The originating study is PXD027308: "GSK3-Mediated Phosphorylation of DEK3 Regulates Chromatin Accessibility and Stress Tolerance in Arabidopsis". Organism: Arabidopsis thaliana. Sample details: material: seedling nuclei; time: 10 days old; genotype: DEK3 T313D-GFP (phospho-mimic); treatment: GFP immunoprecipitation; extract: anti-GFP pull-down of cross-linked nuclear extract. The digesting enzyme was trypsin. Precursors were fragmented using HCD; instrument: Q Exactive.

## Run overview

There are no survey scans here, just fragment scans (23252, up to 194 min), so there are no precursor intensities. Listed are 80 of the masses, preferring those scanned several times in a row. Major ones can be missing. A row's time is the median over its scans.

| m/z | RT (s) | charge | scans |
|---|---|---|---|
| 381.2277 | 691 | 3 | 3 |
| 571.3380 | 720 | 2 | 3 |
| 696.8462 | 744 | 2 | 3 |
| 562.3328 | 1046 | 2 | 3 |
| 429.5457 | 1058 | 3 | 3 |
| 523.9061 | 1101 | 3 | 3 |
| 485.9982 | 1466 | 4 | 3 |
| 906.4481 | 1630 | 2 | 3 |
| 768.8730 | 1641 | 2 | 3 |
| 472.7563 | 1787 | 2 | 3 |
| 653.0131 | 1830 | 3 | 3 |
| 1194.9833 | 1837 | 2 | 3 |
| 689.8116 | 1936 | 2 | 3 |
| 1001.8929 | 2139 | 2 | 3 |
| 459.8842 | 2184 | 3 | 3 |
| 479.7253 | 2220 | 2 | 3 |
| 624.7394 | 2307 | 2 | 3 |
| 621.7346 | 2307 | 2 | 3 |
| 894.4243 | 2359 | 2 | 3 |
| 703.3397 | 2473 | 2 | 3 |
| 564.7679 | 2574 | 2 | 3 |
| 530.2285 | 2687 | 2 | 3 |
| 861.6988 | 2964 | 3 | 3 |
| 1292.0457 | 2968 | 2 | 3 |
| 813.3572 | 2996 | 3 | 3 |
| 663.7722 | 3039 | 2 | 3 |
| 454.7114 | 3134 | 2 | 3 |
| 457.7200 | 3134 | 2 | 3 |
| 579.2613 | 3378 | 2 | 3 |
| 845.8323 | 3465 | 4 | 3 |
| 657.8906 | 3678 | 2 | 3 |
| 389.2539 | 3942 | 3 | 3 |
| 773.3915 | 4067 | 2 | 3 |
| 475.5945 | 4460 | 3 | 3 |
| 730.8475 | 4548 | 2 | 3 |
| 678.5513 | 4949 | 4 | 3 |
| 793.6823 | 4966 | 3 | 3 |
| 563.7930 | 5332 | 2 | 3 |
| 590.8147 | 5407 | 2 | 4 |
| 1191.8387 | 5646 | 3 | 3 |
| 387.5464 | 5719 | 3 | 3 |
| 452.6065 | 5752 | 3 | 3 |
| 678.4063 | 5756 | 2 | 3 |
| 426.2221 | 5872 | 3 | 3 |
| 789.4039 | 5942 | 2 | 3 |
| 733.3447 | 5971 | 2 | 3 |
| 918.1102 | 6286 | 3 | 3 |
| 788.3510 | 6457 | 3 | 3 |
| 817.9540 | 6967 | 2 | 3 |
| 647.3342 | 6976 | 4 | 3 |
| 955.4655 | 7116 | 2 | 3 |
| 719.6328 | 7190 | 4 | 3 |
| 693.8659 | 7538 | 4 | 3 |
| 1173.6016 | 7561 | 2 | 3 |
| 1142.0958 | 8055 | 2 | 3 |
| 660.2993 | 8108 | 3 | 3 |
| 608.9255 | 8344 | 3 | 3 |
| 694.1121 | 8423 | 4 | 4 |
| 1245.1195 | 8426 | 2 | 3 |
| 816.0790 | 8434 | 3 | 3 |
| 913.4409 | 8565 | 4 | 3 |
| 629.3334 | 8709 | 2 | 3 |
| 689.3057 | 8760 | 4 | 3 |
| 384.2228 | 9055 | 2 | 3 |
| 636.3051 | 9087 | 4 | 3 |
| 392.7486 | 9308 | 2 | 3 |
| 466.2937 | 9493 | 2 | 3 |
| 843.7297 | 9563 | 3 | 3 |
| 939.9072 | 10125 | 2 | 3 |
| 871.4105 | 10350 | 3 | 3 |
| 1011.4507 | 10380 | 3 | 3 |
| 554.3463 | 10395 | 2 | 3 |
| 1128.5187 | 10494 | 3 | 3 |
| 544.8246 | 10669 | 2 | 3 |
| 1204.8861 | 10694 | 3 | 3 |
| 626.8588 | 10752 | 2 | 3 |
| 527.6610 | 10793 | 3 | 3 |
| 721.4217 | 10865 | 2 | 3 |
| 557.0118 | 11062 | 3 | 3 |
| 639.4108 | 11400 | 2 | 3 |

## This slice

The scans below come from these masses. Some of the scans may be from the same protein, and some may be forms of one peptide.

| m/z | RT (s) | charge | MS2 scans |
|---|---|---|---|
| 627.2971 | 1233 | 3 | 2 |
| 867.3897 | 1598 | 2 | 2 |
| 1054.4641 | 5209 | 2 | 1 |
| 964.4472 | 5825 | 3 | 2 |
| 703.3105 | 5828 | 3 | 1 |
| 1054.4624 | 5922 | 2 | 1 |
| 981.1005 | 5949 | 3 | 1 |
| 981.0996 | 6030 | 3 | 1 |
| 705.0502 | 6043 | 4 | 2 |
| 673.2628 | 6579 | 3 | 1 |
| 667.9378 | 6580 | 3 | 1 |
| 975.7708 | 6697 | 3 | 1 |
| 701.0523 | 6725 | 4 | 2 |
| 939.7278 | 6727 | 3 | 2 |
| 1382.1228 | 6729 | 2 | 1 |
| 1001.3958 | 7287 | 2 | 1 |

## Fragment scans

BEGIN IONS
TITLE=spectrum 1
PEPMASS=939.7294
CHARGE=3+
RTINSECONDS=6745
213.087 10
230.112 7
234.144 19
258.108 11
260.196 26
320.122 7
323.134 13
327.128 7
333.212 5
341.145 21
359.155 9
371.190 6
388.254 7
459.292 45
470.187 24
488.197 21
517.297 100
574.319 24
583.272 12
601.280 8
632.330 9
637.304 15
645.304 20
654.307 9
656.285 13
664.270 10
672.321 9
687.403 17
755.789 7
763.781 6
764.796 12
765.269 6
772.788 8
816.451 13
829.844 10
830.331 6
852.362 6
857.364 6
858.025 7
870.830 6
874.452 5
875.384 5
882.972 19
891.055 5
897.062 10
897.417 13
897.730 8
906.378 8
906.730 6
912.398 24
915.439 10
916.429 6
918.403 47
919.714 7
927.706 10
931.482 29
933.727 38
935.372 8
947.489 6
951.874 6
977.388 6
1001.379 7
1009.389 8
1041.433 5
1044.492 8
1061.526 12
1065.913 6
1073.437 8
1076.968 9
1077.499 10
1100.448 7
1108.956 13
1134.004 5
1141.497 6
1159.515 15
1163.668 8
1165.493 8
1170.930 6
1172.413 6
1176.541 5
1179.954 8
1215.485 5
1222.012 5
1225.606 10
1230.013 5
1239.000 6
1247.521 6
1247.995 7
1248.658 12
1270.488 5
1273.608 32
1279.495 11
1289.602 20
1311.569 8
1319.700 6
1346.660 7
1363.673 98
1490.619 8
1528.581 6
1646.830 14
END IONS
Plausible peptides:
#1 ETQELAKDEDM[Oxidation]AEPDNMEIDAQIK plus a calcium ion in place of two protons (+37.947 Da), site not determined | 75%
#2 ETQELAKDEDMAEP[Oxidation]DNMEIDAQIK plus a calcium ion in place of two protons (+37.947 Da), site not determined | 10%
Protein: DEK domain-containing chromatin-associated protein 3 (DEK3, Q9SUA1)
Assigned peaks for the leading candidate: {"918.40": "p-CH4SO 3+", "459.29": "y4", "933.73": "p-H2O 3+", "1273.61": "y11", "260.20": "y2", "470.19": "b4-H2O", "574.32": "y5", "341.15": "b3-H2O", "488.20": "b4", "687.40": "y6", "1159.52": "b10", "637.30": "y11 2+", "1108.96": "y19 2+", "897.42": "b8-H2O", "816.45": "y7", "1061.53": "y9", "583.27": "b5-H2O", "258.11": "internal-QE", "1279.50": "b22 2+", "915.44": "b8", "213.09": "b2-H2O", "829.84": "y14 2+", "359.16": "b3", "672.32": "b6", "654.31": "b6-H2O", "1179.95": "b20 2+", "772.79": "b13 2+", "1073.44": "y18 2+", "1165.49": "y20 2+", "1009.39": "y17 2+", "1044.49": "b9", "601.28": "b5", "1100.45": "y19-NH3 2+", "1001.38": "b17 2+", "230.11": "internal-TQ", "388.25": "y3", "327.13": "internal-PDN", "1141.50": "b10-H2O", "947.49": "y8", "371.19": "internal-QEL", "763.78": "b13-H2O 2+", "1170.93": "b20-H2O 2+", "951.87": "y16 2+", "977.39": "y17-CH4SO 2+", "1176.54": "y10", "1041.43": "y18-CH4SO 2+", "1230.01": "y21 2+", "1215.49": "b21 2+", "1270.49": "b22-H2O 2+"}

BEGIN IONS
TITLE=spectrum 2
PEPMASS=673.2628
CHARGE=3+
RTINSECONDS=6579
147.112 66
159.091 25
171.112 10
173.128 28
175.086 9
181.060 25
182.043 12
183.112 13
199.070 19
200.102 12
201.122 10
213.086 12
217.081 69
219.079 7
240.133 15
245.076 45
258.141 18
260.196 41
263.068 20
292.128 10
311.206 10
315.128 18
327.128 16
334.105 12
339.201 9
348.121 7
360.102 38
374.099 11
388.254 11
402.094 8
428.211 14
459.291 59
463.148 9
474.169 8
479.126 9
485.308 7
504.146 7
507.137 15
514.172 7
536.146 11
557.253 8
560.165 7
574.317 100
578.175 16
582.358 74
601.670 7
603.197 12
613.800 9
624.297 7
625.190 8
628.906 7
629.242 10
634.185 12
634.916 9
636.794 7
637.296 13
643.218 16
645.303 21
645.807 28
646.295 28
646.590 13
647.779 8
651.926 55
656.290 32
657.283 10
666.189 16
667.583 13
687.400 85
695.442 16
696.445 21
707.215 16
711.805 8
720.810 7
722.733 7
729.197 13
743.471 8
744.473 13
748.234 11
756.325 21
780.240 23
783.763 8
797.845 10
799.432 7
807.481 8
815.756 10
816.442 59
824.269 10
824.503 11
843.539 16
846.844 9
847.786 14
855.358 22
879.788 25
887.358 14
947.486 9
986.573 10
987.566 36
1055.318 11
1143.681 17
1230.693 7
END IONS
Plausible peptides:
#1 DEDM[Oxidation]AEPDNMEIDAQIK + a potassium ion in place of a proton (+37.956 Da) (site open) | 90%
Protein: DEK domain-containing chromatin-associated protein 3 (DEK3, Q9SUA1)
Assigned peaks: {"574.32": "y5", "687.40": "y6", "217.08": "a2", "147.11": "y1", "816.44": "y7", "459.29": "y4", "651.93": "p-CH4SO 3+", "245.08": "b2", "260.20": "y2", "360.10": "b3", "855.36": "y15-CH4SO 2+", "756.33": "y13 2+", "263.07": "internal-DM[Oxidation]", "315.13": "internal-DAQ", "643.22": "b6-CH4SO", "707.22": "b6", "578.18": "b5", "507.14": "b4", "887.36": "y15 2+", "428.21": "internal-IDAQ", "667.58": "p-NH3 3+", "200.10": "internal-AQ", "334.11": "internal-DM[Oxidation]A", "388.25": "y3", "634.92": "y16 3+", "463.15": "internal-EDM[Oxidation]A", "947.49": "y8", "711.81": "y12-H2O 2+", "560.17": "b5-H2O", "219.08": "internal-M[Oxidation]A", "348.12": "internal-M[Oxidation]AE", "720.81": "y12 2+", "514.17": "b5-CH4SO"}

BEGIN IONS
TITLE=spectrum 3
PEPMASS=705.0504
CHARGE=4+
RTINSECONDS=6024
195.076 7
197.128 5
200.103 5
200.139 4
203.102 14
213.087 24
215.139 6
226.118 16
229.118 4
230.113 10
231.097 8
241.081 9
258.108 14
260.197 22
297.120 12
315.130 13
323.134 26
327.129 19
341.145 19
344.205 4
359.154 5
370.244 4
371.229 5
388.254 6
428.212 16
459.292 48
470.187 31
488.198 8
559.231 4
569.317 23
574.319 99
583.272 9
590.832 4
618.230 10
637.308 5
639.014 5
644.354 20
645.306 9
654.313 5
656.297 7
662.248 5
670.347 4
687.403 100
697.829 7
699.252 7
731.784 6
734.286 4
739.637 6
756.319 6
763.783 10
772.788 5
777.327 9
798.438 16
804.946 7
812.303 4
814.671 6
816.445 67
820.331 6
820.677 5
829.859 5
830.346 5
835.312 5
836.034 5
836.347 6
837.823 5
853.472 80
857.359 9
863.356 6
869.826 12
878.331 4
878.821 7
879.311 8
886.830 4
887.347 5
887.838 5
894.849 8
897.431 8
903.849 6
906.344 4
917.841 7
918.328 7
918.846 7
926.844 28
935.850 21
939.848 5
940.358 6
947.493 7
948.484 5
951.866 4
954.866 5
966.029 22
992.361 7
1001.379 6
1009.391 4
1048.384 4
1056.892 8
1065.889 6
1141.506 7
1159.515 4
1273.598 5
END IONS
Compared with scan 2, the neutral mass is about 799.41 Da heavier. Recurring here: scan 2's y3, y4, y5, y6, y7, y8, y13 2+ and y15 2+. Shifted by that mass: scan 2's b3 to 1159.52 (b10 here).
Plausible peptides:
#1 ETQELAKDEDM[Oxidation]AEPDNMEIDAQIK plus a potassium ion in place of a proton (+37.956 Da), site not determined | 90%
Protein: DEK domain-containing chromatin-associated protein 3 (DEK3, Q9SUA1)
Assigned peaks: {"687.40": "y6", "574.32": "y5", "816.45": "y7", "459.29": "y4", "470.19": "b4-H2O", "926.84": "b16-H2O 2+", "213.09": "b2-H2O", "260.20": "y2", "935.85": "b16 2+", "327.13": "internal-PDN", "341.15": "b3-H2O", "428.21": "internal-IDAQ", "798.44": "y7-H2O", "258.11": "internal-QE", "203.10": "a2", "315.13": "internal-DAQ", "869.83": "b15-H2O 2+", "763.78": "b13-H2O 2+", "230.11": "internal-TQ", "583.27": "b5-H2O", "777.33": "y20 3+", "1056.89": "b18-H2O 2+", "897.43": "b8-H2O", "488.20": "b4", "231.10": "b2", "947.49": "y8", "992.36": "b17-H2O 2+", "1141.51": "b10-H2O", "878.82": "b15 2+", "1001.38": "b17 2+", "739.64": "y19 3+", "388.25": "y3", "756.32": "y13 2+", "1065.89": "b18 2+", "637.31": "y11 2+", "654.31": "b6-H2O", "200.10": "internal-AQ", "772.79": "b13 2+", "359.15": "b3", "829.86": "y14 2+", "371.23": "y3-NH3", "1273.60": "y11", "887.35": "y15 2+", "1009.39": "y17 2+", "951.87": "y16 2+", "1159.52": "b10", "370.24": "y3-H2O", "812.30": "b14-H2O 2+", "344.21": "y6 2+", "229.12": "internal-ID", "200.14": "internal-AK"}

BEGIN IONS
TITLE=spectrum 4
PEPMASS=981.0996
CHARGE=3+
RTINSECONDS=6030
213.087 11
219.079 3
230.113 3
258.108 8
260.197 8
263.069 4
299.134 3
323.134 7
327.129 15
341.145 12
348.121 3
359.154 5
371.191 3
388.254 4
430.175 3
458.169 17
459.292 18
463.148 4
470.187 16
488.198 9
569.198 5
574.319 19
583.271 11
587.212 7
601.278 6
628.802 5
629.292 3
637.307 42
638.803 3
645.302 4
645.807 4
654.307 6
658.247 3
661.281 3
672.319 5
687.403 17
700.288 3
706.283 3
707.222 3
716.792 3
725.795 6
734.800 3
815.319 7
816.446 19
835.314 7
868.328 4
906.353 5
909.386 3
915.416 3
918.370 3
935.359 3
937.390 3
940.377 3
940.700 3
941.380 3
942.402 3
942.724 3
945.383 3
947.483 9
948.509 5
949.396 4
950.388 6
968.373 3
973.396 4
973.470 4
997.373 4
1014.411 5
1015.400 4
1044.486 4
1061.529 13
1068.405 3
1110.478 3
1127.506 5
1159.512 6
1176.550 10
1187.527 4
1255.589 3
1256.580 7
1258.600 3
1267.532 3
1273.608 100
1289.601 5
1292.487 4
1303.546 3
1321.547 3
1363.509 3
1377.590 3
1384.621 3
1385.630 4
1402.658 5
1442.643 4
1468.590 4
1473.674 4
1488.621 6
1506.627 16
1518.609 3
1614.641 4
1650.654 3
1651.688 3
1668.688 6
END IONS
Compared with scan 3, the neutral mass is about 124.10 Da heavier. Recurring here: scan 3's y3, y4, y5, y6, y7, y8, y11 and y11 2+.
Plausible peptides:
#1 ETQELAK[Hex]DEDM[Oxidation]AEPDNMEIDAQIK | 85%
#2 none of these | 15%
Protein: DEK domain-containing chromatin-associated protein 3 (DEK3, Q9SUA1)
Assigned peaks: {"1273.61": "y11", "637.31": "y11 2+", "574.32": "y5", "816.45": "y7", "459.29": "y4", "458.17": "internal-PDNM", "687.40": "y6", "470.19": "b4-H2O", "327.13": "internal-PDN", "1061.53": "y9", "341.15": "b3-H2O", "213.09": "b2-H2O", "583.27": "b5-H2O", "1176.55": "y10", "947.48": "y8", "488.20": "b4", "258.11": "internal-QE", "260.20": "y2", "1256.58": "y11-NH3", "587.21": "internal-PDNME", "1668.69": "b13", "654.31": "b6-H2O", "601.28": "b5", "1159.51": "y10-NH3", "725.80": "b11-H2O 2+", "359.15": "b3", "672.32": "b6", "1402.66": "y12", "628.80": "y11-NH3 2+", "1044.49": "y9-NH3", "1473.67": "y13", "263.07": "internal-DM[Oxidation]", "1385.63": "y12-NH3", "388.25": "y3", "1468.59": "b11", "463.15": "internal-EDM[Oxidation]A", "348.12": "internal-M[Oxidation]AE", "661.28": "b10 2+", "230.11": "internal-TQ", "1650.65": "b13-H2O", "219.08": "internal-M[Oxidation]A", "371.19": "internal-QEL", "1321.55": "b10", "734.80": "b11 2+", "1303.55": "b10-H2O", "1384.62": "y12-H2O", "1255.59": "y11-H2O"}

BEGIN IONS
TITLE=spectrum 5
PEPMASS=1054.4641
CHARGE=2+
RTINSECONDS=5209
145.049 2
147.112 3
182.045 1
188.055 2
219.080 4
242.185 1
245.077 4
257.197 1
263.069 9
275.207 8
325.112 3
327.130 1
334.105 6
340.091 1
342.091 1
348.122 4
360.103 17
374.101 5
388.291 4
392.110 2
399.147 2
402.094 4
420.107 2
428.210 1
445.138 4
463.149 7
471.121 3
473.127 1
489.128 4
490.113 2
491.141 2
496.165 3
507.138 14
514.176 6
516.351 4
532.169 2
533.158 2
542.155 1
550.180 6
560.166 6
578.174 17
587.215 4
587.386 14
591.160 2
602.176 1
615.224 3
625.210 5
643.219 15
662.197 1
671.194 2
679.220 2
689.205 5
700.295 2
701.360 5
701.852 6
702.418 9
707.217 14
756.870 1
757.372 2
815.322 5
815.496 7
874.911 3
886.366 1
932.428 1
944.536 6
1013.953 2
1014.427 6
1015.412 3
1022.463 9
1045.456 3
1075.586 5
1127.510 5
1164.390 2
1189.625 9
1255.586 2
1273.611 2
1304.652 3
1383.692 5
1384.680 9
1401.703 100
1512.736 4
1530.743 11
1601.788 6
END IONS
Relative to scan 2, this peptide measures about 90.15 Da heavier. Shared peaks include that scan's b2, b3, b4, b5, b6 and y1. Shifted by that mass, divided by the ion's charge: that scan's y15 2+ to 932.43 (y16 2+ here).
Plausible peptides:
#1 DEDM[Oxidation]AEPDNMEIDAQIKK | 99%
Protein: DEK domain-containing chromatin-associated protein 3 (DEK3, Q9SUA1)
Assigned peaks: {"1401.70": "y12", "578.17": "b5", "360.10": "b3", "643.22": "b6-CH4SO", "587.39": "y5", "507.14": "b4", "707.22": "b6", "1530.74": "y13", "1189.63": "y10", "702.42": "y6", "1384.68": "y12-NH3", "263.07": "internal-DM[Oxidation]", "1022.46": "p-CH4SO 2+", "275.21": "y2", "463.15": "internal-EDM[Oxidation]A", "815.50": "y7", "514.18": "b5-CH4SO", "944.54": "y8", "1601.79": "y14", "334.11": "internal-DM[Oxidation]A", "560.17": "b5-H2O", "550.18": "a5", "374.10": "internal-EDM[Oxidation]-H2O", "689.21": "b6-H2O", "1383.69": "y12-H2O", "1075.59": "y9", "701.36": "y12 2+", "516.35": "y4", "348.12": "internal-M[Oxidation]AE", "587.22": "internal-PDNME", "489.13": "b4-H2O", "1512.74": "y13-H2O", "219.08": "internal-M[Oxidation]A", "388.29": "y3", "245.08": "b2", "147.11": "y1", "1304.65": "y11", "874.91": "y15 2+", "1045.46": "p-H2O 2+", "1164.39": "b10", "679.22": "a6", "757.37": "y13-NH3 2+", "392.11": "internal-EDM[Oxidation]", "700.30": "internal-PDNMEI", "428.21": "internal-IDAQ", "327.13": "internal-PDN", "756.87": "y13-H2O 2+", "257.20": "y2-H2O", "932.43": "y16 2+", "242.19": "internal-IK", "342.09": "b3-H2O"}

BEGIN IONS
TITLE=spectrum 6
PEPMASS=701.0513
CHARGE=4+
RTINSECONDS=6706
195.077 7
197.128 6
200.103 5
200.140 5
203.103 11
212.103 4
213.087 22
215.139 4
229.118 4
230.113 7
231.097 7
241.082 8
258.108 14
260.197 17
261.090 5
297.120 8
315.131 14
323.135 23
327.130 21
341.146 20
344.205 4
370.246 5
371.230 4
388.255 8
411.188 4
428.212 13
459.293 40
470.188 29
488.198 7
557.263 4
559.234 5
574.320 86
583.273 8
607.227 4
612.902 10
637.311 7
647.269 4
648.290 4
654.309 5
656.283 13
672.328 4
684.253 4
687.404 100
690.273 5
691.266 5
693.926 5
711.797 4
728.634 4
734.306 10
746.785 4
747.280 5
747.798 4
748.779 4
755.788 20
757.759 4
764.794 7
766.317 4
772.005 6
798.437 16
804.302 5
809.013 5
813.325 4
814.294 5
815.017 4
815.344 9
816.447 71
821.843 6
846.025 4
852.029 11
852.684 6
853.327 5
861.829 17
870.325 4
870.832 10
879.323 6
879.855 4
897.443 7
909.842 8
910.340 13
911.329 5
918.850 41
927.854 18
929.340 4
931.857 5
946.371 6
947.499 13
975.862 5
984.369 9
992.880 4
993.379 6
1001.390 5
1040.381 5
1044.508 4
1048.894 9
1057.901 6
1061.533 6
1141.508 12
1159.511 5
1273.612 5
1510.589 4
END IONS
Relative to scan 3, the neutral mass is about 16.00 Da lighter. The peaks in common include that scan's y3, y4, y5, y6, y6 2+, y7, y11 and y11 2+. Shifted by that mass, divided by the ion's charge: that scan's b13 2+ to 764.79, b15 2+ to 870.83, b16 2+ to 927.85, b17 2+ to 993.38, b18 2+ to 1057.90.
Plausible peptides:
#1 ETQELAKDEDMAEPDNMEIDAQIK + a calcium ion in place of two protons (+37.947 Da) (site open) | 90%
Protein: DEK domain-containing chromatin-associated protein 3 (DEK3, Q9SUA1)
Assigned peaks: {"687.40": "y6", "574.32": "y5", "816.45": "y7", "918.85": "b16-H2O 2+", "459.29": "y4", "470.19": "b4-H2O", "213.09": "b2-H2O", "327.13": "internal-PDN", "755.79": "b13-H2O 2+", "341.15": "b3-H2O", "927.85": "b16 2+", "260.20": "y2", "861.83": "b15-H2O 2+", "798.44": "y7-H2O", "315.13": "internal-DAQ", "258.11": "internal-QE", "428.21": "internal-IDAQ", "1141.51": "b10-H2O", "203.10": "a2", "870.83": "b15 2+", "734.31": "y19 3+", "984.37": "b17-H2O 2+", "815.34": "y21 3+ isotope", "1048.89": "b18-H2O 2+", "583.27": "b5-H2O", "388.26": "y3", "230.11": "internal-TQ", "488.20": "b4", "637.31": "y11 2+", "764.79": "b13 2+", "231.10": "b2", "1061.53": "y9", "821.84": "y14 2+", "772.01": "y20 3+", "993.38": "b17 2+", "1057.90": "b18 2+", "200.10": "internal-AQ", "1001.39": "y17 2+", "261.09": "internal-ME", "654.31": "b6-H2O", "1159.51": "b10", "370.25": "y3-H2O", "200.14": "internal-AK", "1273.61": "y11", "344.21": "y6 2+", "813.33": "b14 2+", "371.23": "y3-NH3", "815.02": "y21 3+", "711.80": "y12-H2O 2+", "992.88": "y17-NH3 2+", "212.10": "internal-TQ-H2O", "229.12": "internal-ID", "1044.51": "y9-NH3"}

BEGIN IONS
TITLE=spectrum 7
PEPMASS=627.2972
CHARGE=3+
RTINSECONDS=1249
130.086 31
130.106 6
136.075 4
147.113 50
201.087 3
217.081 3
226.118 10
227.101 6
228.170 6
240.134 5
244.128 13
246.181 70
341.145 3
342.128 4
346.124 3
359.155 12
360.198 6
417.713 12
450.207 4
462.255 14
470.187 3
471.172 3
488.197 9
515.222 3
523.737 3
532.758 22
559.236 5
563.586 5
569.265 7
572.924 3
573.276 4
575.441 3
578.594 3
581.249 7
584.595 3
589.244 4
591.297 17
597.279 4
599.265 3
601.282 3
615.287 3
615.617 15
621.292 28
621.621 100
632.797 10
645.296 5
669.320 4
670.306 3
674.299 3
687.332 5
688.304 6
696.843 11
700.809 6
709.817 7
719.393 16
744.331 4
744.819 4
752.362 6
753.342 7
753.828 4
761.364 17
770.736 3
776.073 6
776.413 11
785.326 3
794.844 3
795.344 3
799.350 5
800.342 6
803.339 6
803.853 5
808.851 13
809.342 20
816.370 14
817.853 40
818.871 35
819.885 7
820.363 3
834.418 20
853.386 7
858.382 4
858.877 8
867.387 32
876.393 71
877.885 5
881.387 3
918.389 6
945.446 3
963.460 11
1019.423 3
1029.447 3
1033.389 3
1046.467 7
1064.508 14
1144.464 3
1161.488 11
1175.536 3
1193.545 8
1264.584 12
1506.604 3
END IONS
Plausible peptides:
#1 KDDEKAETEDKESEVK | 99%
Protein: DEK domain-containing chromatin-associated protein 3 (DEK3, Q9SUA1)
Assigned peaks: {"621.62": "p-NH3 3+", "876.39": "y15 2+", "246.18": "y2", "147.11": "y1", "817.85": "b14 2+", "867.39": "b15 2+", "130.09": "y1-NH3", "621.29": "p-H2O 3+", "532.76": "y9 2+", "809.34": "b14-NH3 2+", "834.42": "y7", "761.36": "y13 2+", "591.30": "y5", "719.39": "y6", "1064.51": "y9", "462.26": "y4", "816.37": "b7", "808.85": "b14-H2O 2+", "244.13": "b2", "1264.58": "y11", "359.16": "b3", "417.71": "y7 2+", "963.46": "y8", "696.84": "y12 2+", "1161.49": "b10", "226.12": "b2-H2O", "632.80": "y11 2+", "488.20": "b4", "1193.55": "y10", "858.88": "b15-NH3 2+", "1046.47": "b9", "709.82": "b12 2+", "581.25": "b10 2+", "752.36": "y13-H2O 2+", "360.20": "y6 2+", "700.81": "b12-H2O 2+", "227.10": "b2-NH3", "228.17": "y2-H2O", "799.35": "b7-NH3", "645.30": "b11 2+", "687.33": "b6", "669.32": "b6-H2O", "342.13": "b3-NH3", "744.33": "b13-H2O 2+", "597.28": "y10 2+", "858.38": "b15-H2O 2+", "450.21": "b8-H2O 2+", "744.82": "b13-NH3 2+", "217.08": "internal-ES", "1144.46": "b10-NH3", "346.12": "internal-TED", "523.74": "b9 2+", "341.15": "b3-H2O", "201.09": "internal-AE", "471.17": "b4-NH3", "470.19": "b4-H2O", "599.27": "b5-NH3", "670.31": "b6-NH3", "1175.54": "y10-H2O", "515.22": "b9-NH3 2+", "945.45": "y8-H2O", "584.60": "y15 3+"}

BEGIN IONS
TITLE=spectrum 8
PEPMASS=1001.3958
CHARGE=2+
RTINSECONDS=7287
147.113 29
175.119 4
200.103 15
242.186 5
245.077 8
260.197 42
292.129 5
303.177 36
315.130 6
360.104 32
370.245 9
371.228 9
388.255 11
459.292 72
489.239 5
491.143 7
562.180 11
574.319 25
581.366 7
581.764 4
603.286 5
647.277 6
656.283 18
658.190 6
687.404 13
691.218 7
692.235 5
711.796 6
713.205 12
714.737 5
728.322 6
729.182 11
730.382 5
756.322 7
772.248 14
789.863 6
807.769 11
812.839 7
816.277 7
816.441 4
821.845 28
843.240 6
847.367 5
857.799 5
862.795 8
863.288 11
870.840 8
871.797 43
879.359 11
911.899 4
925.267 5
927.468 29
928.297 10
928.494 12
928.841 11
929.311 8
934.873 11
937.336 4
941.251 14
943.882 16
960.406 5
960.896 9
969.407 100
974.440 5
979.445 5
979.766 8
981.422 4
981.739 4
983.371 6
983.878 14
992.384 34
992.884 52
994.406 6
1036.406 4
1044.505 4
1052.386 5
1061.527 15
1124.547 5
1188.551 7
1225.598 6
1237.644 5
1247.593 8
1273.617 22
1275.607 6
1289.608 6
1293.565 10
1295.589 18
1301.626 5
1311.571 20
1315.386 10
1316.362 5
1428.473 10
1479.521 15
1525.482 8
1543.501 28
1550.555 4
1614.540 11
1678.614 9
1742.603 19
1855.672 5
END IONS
Against scan 2, the neutral mass is about 15.99 Da lighter. Recurring here: that scan's y1, y2, y3, y4, y5, y6, y7 and y13 2+. Moved by the same mass, divided by the ion's charge: scan 2's b4 to 491.14, b5 to 562.18, y15 2+ to 879.36.
Plausible peptides:
#1 DEDMAEPDNMEIDAQIK, carrying a potassium ion in place of a proton (+37.956 Da) at an undetermined site | 90%
Protein: DEK domain-containing chromatin-associated protein 3 (DEK3, Q9SUA1)
Assigned peaks: {"459.29": "y4", "992.88": "p-NH3 2+", "260.20": "y2", "992.38": "p-H2O 2+", "360.10": "b3", "147.11": "y1", "1543.50": "b13", "821.85": "y14 2+", "574.32": "y5", "1273.62": "y11", "1742.60": "b15", "943.88": "y16 2+", "200.10": "internal-AQ", "1061.53": "y9", "941.25": "b8", "687.40": "y6", "1614.54": "b14", "562.18": "b5", "879.36": "y15 2+", "729.18": "b6", "934.87": "y16-H2O 2+", "388.26": "y3", "1315.39": "b11", "1428.47": "b12", "371.23": "y3-NH3", "370.25": "y3-H2O", "245.08": "b2", "1525.48": "b13-H2O", "870.84": "y15-NH3 2+", "756.32": "y13 2+", "491.14": "b4", "812.84": "y14-H2O 2+", "315.13": "internal-DAQ", "711.80": "y12-H2O 2+", "242.19": "y2-H2O", "1855.67": "b16", "1044.51": "y9-NH3", "816.44": "y7"}

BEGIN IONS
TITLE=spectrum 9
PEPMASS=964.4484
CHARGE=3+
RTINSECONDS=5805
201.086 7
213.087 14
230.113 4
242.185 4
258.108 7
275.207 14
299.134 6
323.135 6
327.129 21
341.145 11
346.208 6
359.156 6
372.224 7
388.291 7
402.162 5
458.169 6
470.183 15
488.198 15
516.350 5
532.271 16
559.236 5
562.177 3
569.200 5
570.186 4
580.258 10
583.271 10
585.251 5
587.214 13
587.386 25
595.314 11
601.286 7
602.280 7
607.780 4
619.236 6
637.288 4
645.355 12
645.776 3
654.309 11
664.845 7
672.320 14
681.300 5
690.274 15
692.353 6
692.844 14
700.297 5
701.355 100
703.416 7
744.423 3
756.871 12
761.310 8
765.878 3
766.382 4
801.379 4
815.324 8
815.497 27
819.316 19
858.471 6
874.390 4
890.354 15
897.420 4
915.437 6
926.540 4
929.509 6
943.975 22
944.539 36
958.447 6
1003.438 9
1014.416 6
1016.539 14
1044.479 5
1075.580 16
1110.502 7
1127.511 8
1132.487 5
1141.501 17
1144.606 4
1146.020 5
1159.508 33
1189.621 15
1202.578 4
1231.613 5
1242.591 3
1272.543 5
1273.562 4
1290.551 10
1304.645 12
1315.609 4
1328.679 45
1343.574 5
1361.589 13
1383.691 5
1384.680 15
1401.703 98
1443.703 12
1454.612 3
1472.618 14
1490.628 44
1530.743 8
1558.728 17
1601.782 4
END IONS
Relative to scan 5, this peptide measures about 783.41 Da heavier. The peaks in common include scan 5's y8, y9, y10, y11, y12, y12 2+, y13 and y14. Moved by the same mass: that scan's b4 to 1290.55 (b11 here), b5 to 1361.59 (b12 here), b6 to 1490.63 (b13 here).
Plausible peptides:
#1 ETQELAKDEDMAEPDNMEIDAQIKK | 99%
Protein: DEK domain-containing chromatin-associated protein 3 (DEK3, Q9SUA1)
Assigned peaks: {"701.36": "y12 2+", "1401.70": "y12", "1490.63": "b13", "944.54": "y8", "1159.51": "b10", "815.50": "y7", "587.39": "y5", "327.13": "internal-PDN", "1141.50": "b10-H2O", "1075.58": "y9", "470.18": "b4-H2O", "488.20": "b4", "1189.62": "y10", "1384.68": "y12-NH3", "692.84": "y12-NH3 2+", "1472.62": "b13-H2O", "672.32": "b6", "213.09": "b2-H2O", "275.21": "y2", "587.21": "internal-PDNME", "1361.59": "b12", "1304.65": "y11", "756.87": "y13-H2O 2+", "341.15": "b3-H2O", "654.31": "b6-H2O", "595.31": "y10 2+", "580.26": "b10 2+", "1290.55": "b11", "583.27": "b5-H2O", "1530.74": "y13", "201.09": "internal-AE", "601.29": "b5", "258.11": "internal-QE", "388.29": "y3", "1110.50": "y19 2+", "692.35": "y12-H2O 2+", "359.16": "b3", "915.44": "b8", "958.45": "p-H2O 3+", "458.17": "internal-PDNM", "1343.57": "b12-H2O", "1146.02": "y20 2+", "700.30": "internal-PDNMEI", "1272.54": "b11-H2O", "681.30": "b12 2+", "1044.48": "b9", "516.35": "y4", "1383.69": "y12-H2O", "1601.78": "y14", "230.11": "internal-TQ", "1202.58": "y21 2+", "242.19": "internal-IK", "766.38": "y13 2+ isotope", "765.88": "y13 2+", "645.78": "b11 2+"}

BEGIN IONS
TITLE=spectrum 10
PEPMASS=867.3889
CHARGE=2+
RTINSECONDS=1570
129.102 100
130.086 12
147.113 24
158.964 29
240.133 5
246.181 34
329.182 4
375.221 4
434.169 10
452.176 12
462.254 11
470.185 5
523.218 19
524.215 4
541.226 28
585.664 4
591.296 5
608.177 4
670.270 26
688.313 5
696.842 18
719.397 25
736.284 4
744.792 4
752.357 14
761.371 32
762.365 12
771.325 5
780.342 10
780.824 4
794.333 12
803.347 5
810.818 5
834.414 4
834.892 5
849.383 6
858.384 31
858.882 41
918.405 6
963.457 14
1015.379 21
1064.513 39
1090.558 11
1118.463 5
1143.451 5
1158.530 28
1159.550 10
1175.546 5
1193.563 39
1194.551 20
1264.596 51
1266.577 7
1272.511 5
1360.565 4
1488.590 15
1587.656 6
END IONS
Plausible peptides:
#1 D[Dehydrated]DEKAETEDKESEVK | 40%
#2 DD[Dehydrated]EKAETEDKESEVK | 40%
#3 DDE[Dehydrated]KAETEDKESEVK | 10%
Protein: DEK domain-containing chromatin-associated protein 3 (DEK3, Q9SUA1)
Assigned peaks for the leading candidate: {"129.10": "y1-H2O", "1264.60": "y11", "858.88": "p-NH3 2+", "1064.51": "y9", "1193.56": "y10", "246.18": "y2", "761.37": "y13 2+", "858.38": "p-H2O 2+", "541.23": "b5", "670.27": "b6", "719.40": "y6", "147.11": "y1", "1015.38": "b9", "523.22": "b5-H2O", "696.84": "y12 2+", "1488.59": "b13", "752.36": "y13-H2O 2+", "963.46": "y8", "130.09": "y1-NH3", "794.33": "b14 2+", "452.18": "b4-H2O", "462.25": "y4", "1587.66": "b14", "1272.51": "b11", "470.19": "b4", "771.33": "b7", "591.30": "y5", "1175.55": "y10-H2O", "736.28": "b13-NH3 2+", "329.18": "internal-EKA", "744.79": "b13 2+", "834.41": "y7", "375.22": "y3"}

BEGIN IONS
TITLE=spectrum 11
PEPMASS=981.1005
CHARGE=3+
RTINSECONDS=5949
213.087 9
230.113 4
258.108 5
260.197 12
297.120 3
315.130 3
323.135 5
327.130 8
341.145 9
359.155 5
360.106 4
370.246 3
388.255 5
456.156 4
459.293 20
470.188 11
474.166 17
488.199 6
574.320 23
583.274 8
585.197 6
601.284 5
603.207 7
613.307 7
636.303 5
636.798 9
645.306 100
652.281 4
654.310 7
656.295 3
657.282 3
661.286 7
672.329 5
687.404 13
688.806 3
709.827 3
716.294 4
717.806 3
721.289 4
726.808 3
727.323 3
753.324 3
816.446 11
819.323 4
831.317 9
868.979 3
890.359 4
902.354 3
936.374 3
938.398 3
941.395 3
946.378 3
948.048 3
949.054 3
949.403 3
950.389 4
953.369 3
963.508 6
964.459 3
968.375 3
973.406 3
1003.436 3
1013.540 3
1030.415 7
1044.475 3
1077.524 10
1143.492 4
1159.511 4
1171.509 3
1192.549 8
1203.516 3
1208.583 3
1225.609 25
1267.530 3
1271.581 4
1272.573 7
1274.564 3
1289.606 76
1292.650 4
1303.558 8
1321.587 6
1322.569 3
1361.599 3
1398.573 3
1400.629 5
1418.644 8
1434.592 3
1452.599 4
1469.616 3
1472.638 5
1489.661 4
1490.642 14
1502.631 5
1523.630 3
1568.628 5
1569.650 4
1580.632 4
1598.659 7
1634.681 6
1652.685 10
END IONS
Plausible peptides: none found

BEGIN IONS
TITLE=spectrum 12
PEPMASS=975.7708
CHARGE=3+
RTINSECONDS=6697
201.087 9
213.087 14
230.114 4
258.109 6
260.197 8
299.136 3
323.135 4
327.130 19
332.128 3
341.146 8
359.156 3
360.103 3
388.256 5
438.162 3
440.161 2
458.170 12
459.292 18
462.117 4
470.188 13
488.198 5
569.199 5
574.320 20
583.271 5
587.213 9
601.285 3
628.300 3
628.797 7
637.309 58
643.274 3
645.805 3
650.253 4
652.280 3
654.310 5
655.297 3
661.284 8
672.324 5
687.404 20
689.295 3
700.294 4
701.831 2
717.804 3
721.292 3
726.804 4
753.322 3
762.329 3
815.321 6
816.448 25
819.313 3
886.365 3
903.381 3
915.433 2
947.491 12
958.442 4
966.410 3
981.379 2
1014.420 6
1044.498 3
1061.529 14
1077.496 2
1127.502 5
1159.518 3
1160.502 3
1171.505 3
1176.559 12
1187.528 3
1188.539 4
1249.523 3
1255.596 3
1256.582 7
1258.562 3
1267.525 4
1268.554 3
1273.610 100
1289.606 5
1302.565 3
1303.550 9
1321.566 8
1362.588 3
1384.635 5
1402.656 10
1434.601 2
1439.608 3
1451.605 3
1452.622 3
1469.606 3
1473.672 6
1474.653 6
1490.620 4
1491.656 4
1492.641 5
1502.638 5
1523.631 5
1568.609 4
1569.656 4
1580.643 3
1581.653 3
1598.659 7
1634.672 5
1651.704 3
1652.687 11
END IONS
Relative to scan 4, the neutral mass is about 15.99 Da lighter. Recurring here: scan 4's y6, y7, y8, y9, y10, y11, y11 2+ and y12. Moved by the same mass, divided by the ion's charge: scan 4's b11 to 1452.62, b11 2+ to 726.80, b13 to 1652.69.
Plausible peptides:
#1 ETQELAK[Hex]DEDMAEPDNMEIDAQIK | 85%
#2 none of these | 15%
Protein: DEK domain-containing chromatin-associated protein 3 (DEK3, Q9SUA1)
Assigned peaks: {"1273.61": "y11", "637.31": "y11 2+", "816.45": "y7", "574.32": "y5", "687.40": "y6", "327.13": "internal-PDN", "459.29": "y4", "213.09": "b2-H2O", "1061.53": "y9", "470.19": "b4-H2O", "458.17": "internal-PDNM", "1176.56": "y10", "947.49": "y8", "1652.69": "b13", "1402.66": "y12", "201.09": "internal-AE", "587.21": "internal-PDNME", "1303.55": "b10-H2O", "260.20": "y2", "661.28": "b10 2+", "341.15": "b3-H2O", "1321.57": "b10", "628.80": "y11-NH3 2+", "1256.58": "y11-NH3", "258.11": "internal-QE", "1127.50": "y18 2+", "583.27": "b5-H2O", "488.20": "b4", "388.26": "y3", "1634.67": "b13-H2O", "1384.64": "y12-H2O", "654.31": "b6-H2O", "1523.63": "b12", "672.32": "b6", "230.11": "internal-TQ", "700.29": "internal-PDNMEI", "726.80": "b11 2+", "1188.54": "b9-H2O", "650.25": "internal-K[Hex]DED", "360.10": "internal-DED", "359.16": "b3", "601.29": "b5", "1452.62": "b11", "1159.52": "y10-NH3", "1044.50": "y9-NH3", "762.33": "b12 2+", "655.30": "b6-NH3", "628.30": "y11-H2O 2+", "753.32": "b12-H2O 2+", "332.13": "internal-MAE", "717.80": "b11-H2O 2+", "1255.60": "y11-H2O", "652.28": "b10-H2O 2+", "701.83": "y12 2+", "1434.60": "b11-H2O", "1077.50": "b8"}

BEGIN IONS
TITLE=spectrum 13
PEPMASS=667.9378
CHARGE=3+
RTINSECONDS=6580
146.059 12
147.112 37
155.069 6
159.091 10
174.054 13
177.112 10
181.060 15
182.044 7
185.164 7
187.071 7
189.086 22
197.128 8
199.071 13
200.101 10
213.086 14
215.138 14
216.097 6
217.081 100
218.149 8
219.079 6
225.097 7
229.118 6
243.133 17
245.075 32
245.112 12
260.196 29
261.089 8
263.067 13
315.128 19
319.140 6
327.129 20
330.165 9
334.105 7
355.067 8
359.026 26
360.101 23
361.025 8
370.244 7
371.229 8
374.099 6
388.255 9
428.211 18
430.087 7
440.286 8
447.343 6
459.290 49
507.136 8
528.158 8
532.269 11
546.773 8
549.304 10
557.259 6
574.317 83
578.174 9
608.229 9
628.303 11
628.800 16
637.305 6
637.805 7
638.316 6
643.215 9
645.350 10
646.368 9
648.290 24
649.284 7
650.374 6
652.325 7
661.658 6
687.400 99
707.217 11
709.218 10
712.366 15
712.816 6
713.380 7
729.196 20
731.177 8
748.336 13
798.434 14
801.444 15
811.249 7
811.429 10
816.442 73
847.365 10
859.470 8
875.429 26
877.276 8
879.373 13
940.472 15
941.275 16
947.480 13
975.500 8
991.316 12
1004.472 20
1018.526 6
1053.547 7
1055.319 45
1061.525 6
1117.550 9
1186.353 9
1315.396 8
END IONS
Against scan 2, this peptide measures about 15.97 Da lighter. Recurring here: that scan's y1, y2, y3, y4, y5, y6, y7 and y8. Shifted by that mass, divided by the ion's charge: that scan's y12 2+ to 712.82, y13 2+ to 748.34, y15 2+ to 879.37.
Plausible peptides:
#1 DEDM[Oxidation]AEPDNMEIDAQIK, carrying a sodium ion in place of a proton (+21.982 Da) at an undetermined site | 90%
Protein: DEK domain-containing chromatin-associated protein 3 (DEK3, Q9SUA1)
Assigned peaks: {"217.08": "a2", "687.40": "y6", "574.32": "y5", "816.44": "y7", "459.29": "y4", "1055.32": "b9", "147.11": "y1", "245.08": "b2", "260.20": "y2", "648.29": "y11 2+", "360.10": "b3", "315.13": "internal-DAQ", "428.21": "internal-IDAQ", "243.13": "internal-EI", "941.28": "b8", "798.43": "y7-H2O", "215.14": "internal-EI-CO", "879.37": "y15 2+", "263.07": "internal-DM[Oxidation]", "748.34": "y13 2+", "947.48": "y8", "991.32": "b9-CH4SO", "707.22": "b6", "200.10": "internal-AQ", "847.37": "y15-CH4SO 2+", "578.17": "b5", "1186.35": "b10", "643.22": "b6-CH4SO", "388.26": "y3", "507.14": "b4", "1315.40": "b11", "371.23": "y3-NH3", "877.28": "b8-CH4SO", "261.09": "internal-ME", "334.11": "internal-DM[Oxidation]A", "187.07": "internal-DA", "370.24": "y3-H2O", "1061.53": "y9", "712.82": "y12 2+", "219.08": "internal-M[Oxidation]A", "229.12": "internal-ID"}

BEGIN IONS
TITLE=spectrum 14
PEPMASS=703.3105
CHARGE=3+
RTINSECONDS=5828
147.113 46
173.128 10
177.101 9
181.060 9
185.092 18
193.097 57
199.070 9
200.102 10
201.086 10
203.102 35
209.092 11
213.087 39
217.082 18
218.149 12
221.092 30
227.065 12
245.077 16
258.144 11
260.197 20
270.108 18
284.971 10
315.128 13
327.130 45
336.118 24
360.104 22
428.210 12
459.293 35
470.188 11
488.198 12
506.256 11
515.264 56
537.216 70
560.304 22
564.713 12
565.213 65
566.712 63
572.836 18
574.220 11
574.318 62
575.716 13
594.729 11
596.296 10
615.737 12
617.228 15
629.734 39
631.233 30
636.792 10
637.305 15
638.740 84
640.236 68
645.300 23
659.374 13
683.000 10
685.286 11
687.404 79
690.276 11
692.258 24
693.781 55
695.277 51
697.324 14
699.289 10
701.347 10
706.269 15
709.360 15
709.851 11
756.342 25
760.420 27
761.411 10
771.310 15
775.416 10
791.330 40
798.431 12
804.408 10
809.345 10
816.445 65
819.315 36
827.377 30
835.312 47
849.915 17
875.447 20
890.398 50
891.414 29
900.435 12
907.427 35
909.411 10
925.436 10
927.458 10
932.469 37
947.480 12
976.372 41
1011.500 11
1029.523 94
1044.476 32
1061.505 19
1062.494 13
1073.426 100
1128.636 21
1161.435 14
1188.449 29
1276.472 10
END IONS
Relative to scan 2, this peptide measures about 90.14 Da heavier. Shared peaks include that scan's y1, y2, y4, y5, y6, y7 and y8.
Plausible peptides:
#1 KDEDM[Oxidation]AEPDNMEIDAQIK | 98%
Protein: DEK domain-containing chromatin-associated protein 3 (DEK3, Q9SUA1)
Assigned peaks: {"687.40": "y6", "816.45": "y7", "574.32": "y5", "835.31": "b7", "147.11": "y1", "459.29": "y4", "260.20": "y2", "637.31": "y11 2+", "706.27": "b6", "617.23": "b5-H2O", "771.31": "b7-CH4SO", "1161.44": "b10", "488.20": "b4", "947.48": "y8", "798.43": "y7-H2O", "470.19": "b4-H2O"}

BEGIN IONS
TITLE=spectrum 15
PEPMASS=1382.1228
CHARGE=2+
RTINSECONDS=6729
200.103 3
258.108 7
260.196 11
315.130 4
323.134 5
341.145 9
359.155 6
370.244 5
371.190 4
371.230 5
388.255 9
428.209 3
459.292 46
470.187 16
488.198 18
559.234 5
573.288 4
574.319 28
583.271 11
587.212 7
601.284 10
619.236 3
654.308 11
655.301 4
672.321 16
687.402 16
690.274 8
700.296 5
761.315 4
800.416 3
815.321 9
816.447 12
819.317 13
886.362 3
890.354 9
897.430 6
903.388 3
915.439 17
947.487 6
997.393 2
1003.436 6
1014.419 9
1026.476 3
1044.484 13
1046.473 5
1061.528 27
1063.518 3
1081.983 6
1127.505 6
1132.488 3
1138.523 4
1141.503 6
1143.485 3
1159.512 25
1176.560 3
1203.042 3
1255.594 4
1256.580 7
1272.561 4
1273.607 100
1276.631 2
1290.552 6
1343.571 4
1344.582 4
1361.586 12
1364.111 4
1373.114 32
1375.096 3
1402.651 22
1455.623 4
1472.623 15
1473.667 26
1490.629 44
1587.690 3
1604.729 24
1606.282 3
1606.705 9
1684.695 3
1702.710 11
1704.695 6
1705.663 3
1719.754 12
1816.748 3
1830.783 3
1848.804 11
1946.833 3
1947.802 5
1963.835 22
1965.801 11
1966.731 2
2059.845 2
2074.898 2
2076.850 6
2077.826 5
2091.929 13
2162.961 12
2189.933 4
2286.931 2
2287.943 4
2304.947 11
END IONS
Relative to scan 6, the neutral mass is about 37.95 Da lighter. The peaks in common include scan 6's y2, y3, y4, y5, y6, y7, y9 and y11.
Plausible peptides:
#1 ETQELAKDEDMAEPDNMEIDAQIK | 99%
Protein: DEK domain-containing chromatin-associated protein 3 (DEK3, Q9SUA1)
Assigned peaks: {"1273.61": "y11", "459.29": "y4", "1490.63": "b13", "1373.11": "p-H2O 2+", "574.32": "y5", "1061.53": "y9", "1159.51": "b10", "1604.73": "y14", "1402.65": "y12", "1963.84": "y17", "488.20": "b4", "915.44": "b8", "470.19": "b4-H2O", "672.32": "b6", "687.40": "y6", "1472.62": "b13-H2O", "1044.48": "b9", "2091.93": "y18", "816.45": "y7", "2162.96": "y19", "1719.75": "y15", "1361.59": "b12", "260.20": "y2", "1702.71": "b15", "583.27": "b5-H2O", "654.31": "b6-H2O", "1848.80": "y16", "2304.95": "b20", "601.28": "b5", "341.15": "b3-H2O", "388.26": "y3", "258.11": "internal-QE", "587.21": "internal-PDNME", "1256.58": "y11-NH3", "897.43": "b8-H2O", "947.49": "y8", "1290.55": "b11", "359.16": "b3", "1141.50": "b10-H2O", "1081.98": "y19 2+", "2076.85": "b18", "1046.47": "y18 2+", "1947.80": "b17", "370.24": "y3-H2O", "700.30": "internal-PDNMEI", "371.23": "y3-NH3", "1138.52": "y20 2+", "573.29": "a5", "1344.58": "b12-H2O isotope", "2189.93": "b19", "1255.59": "y11-H2O", "371.19": "internal-QEL", "1343.57": "b12-H2O", "315.13": "internal-DAQ", "2287.94": "b20-NH3", "1684.70": "b15-H2O", "1176.56": "y10", "200.10": "internal-AQ", "1026.48": "b9-H2O", "1816.75": "b16", "1830.78": "y16-H2O", "800.42": "b7", "1203.04": "y21 2+", "1587.69": "b14", "2074.90": "y18-NH3", "2286.93": "b20-H2O"}

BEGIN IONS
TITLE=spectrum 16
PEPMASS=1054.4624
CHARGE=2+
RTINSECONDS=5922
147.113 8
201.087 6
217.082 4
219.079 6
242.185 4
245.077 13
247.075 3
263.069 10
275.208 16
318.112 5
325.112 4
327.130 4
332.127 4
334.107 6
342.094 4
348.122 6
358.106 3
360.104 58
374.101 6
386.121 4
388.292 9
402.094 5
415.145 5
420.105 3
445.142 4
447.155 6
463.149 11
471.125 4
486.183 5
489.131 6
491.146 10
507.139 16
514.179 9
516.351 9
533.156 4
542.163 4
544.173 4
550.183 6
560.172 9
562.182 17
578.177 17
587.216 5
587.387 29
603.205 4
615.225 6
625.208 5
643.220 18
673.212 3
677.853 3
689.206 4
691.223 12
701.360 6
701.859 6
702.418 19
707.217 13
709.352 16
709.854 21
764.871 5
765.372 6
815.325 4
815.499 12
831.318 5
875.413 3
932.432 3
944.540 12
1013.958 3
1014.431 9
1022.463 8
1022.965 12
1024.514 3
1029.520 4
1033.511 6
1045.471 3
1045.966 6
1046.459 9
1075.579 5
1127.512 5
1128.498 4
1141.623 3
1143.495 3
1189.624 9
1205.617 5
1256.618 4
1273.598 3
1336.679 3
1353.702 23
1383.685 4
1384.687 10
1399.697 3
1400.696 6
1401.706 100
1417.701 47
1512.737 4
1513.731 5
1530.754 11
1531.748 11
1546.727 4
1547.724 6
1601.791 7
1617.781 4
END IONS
Same precursor as scan 5, but 12 min later. The peaks in common include scan 5's y8, y9, y10, y12, y12 2+, y13, y14 and y16 2+.
Plausible peptides:
#1 DEDM[Oxidation]AEPDNMEIDAQIKK | 99%
Protein: DEK domain-containing chromatin-associated protein 3 (DEK3, Q9SUA1)
Assigned peaks: {"1401.71": "y12", "360.10": "b3", "587.39": "y5", "702.42": "y6", "643.22": "b6-CH4SO", "578.18": "b5", "275.21": "y2", "507.14": "b4", "707.22": "b6", "245.08": "b2", "944.54": "y8", "815.50": "y7", "1022.97": "p-CH4SO 2+ isotope", "1531.75": "y13 isotope", "1530.75": "y13", "463.15": "internal-EDM[Oxidation]A", "263.07": "internal-DM[Oxidation]", "1384.69": "y12-NH3", "560.17": "b5-H2O", "1189.62": "y10", "514.18": "b5-CH4SO", "516.35": "y4", "388.29": "y3", "1022.46": "p-CH4SO 2+", "147.11": "y1", "1601.79": "y14", "334.11": "internal-DM[Oxidation]A", "550.18": "a5", "701.86": "y12 2+ isotope", "201.09": "internal-AE", "489.13": "b4-H2O", "348.12": "internal-M[Oxidation]AE", "701.36": "y12 2+", "219.08": "internal-M[Oxidation]A", "1075.58": "y9", "587.22": "internal-PDNME", "1513.73": "y13-NH3", "242.19": "internal-IK", "217.08": "a2", "1512.74": "y13-H2O", "327.13": "internal-PDN", "1383.69": "y12-H2O", "689.21": "b6-H2O", "342.09": "b3-H2O", "932.43": "y16 2+"}

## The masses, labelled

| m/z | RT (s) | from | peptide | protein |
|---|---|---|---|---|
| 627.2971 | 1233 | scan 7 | KDDEKAETEDKESEVK | DEK3 |
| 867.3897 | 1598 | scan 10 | D[Dehydrated]DEKAETEDKESEVK (site uncertain) | DEK3 |
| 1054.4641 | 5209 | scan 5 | DEDM[Oxidation]AEPDNMEIDAQIKK | DEK3 |
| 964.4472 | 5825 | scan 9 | ETQELAKDEDMAEPDNMEIDAQIKK | DEK3 |
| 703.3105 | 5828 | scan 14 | KDEDM[Oxidation]AEPDNMEIDAQIK | DEK3 |
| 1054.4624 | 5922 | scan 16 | DEDM[Oxidation]AEPDNMEIDAQIKK | DEK3 |
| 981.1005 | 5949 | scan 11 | unknown | - |
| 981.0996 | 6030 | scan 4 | ETQELAK[Hex]DEDM[Oxidation]AEPDNMEIDAQIK | DEK3 |
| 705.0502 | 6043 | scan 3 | ETQELAKDEDM[Oxidation]AEPDNMEIDAQIK and a potassium ion in place of a proton (+37.956 Da), position not fixed by the fragments | DEK3 |
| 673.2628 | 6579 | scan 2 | DEDM[Oxidation]AEPDNMEIDAQIK with a potassium ion in place of a proton (+37.956 Da); the site is not settled | DEK3 |
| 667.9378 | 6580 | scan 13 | DEDM[Oxidation]AEPDNMEIDAQIK, carrying a sodium ion in place of a proton (+21.982 Da) at an undetermined site | DEK3 |
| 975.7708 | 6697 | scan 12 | ETQELAK[Hex]DEDMAEPDNMEIDAQIK | DEK3 |
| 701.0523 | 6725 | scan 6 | ETQELAKDEDMAEPDNMEIDAQIK and a calcium ion in place of two protons (+37.947 Da), position not fixed by the fragments | DEK3 |
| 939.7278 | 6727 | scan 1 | ETQELAKDEDM[Oxidation]AEPDNMEIDAQIK and a calcium ion in place of two protons (+37.947 Da), position not fixed by the fragments (site uncertain) | DEK3 |
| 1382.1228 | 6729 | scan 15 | ETQELAKDEDMAEPDNMEIDAQIK | DEK3 |
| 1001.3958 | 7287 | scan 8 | DEDMAEPDNMEIDAQIK and a potassium ion in place of a proton (+37.956 Da), position not fixed by the fragments | DEK3 |

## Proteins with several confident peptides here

- Scans 1, 2, 3, 4, 5, 6, 7, 8, 9, 10, 12, 13, 14, 15 and 16: 7 peptides of DEK domain-containing chromatin-associated protein 3 (DEK3, Q9SUA1). These scans cover residues 36-75 of its 763 residues.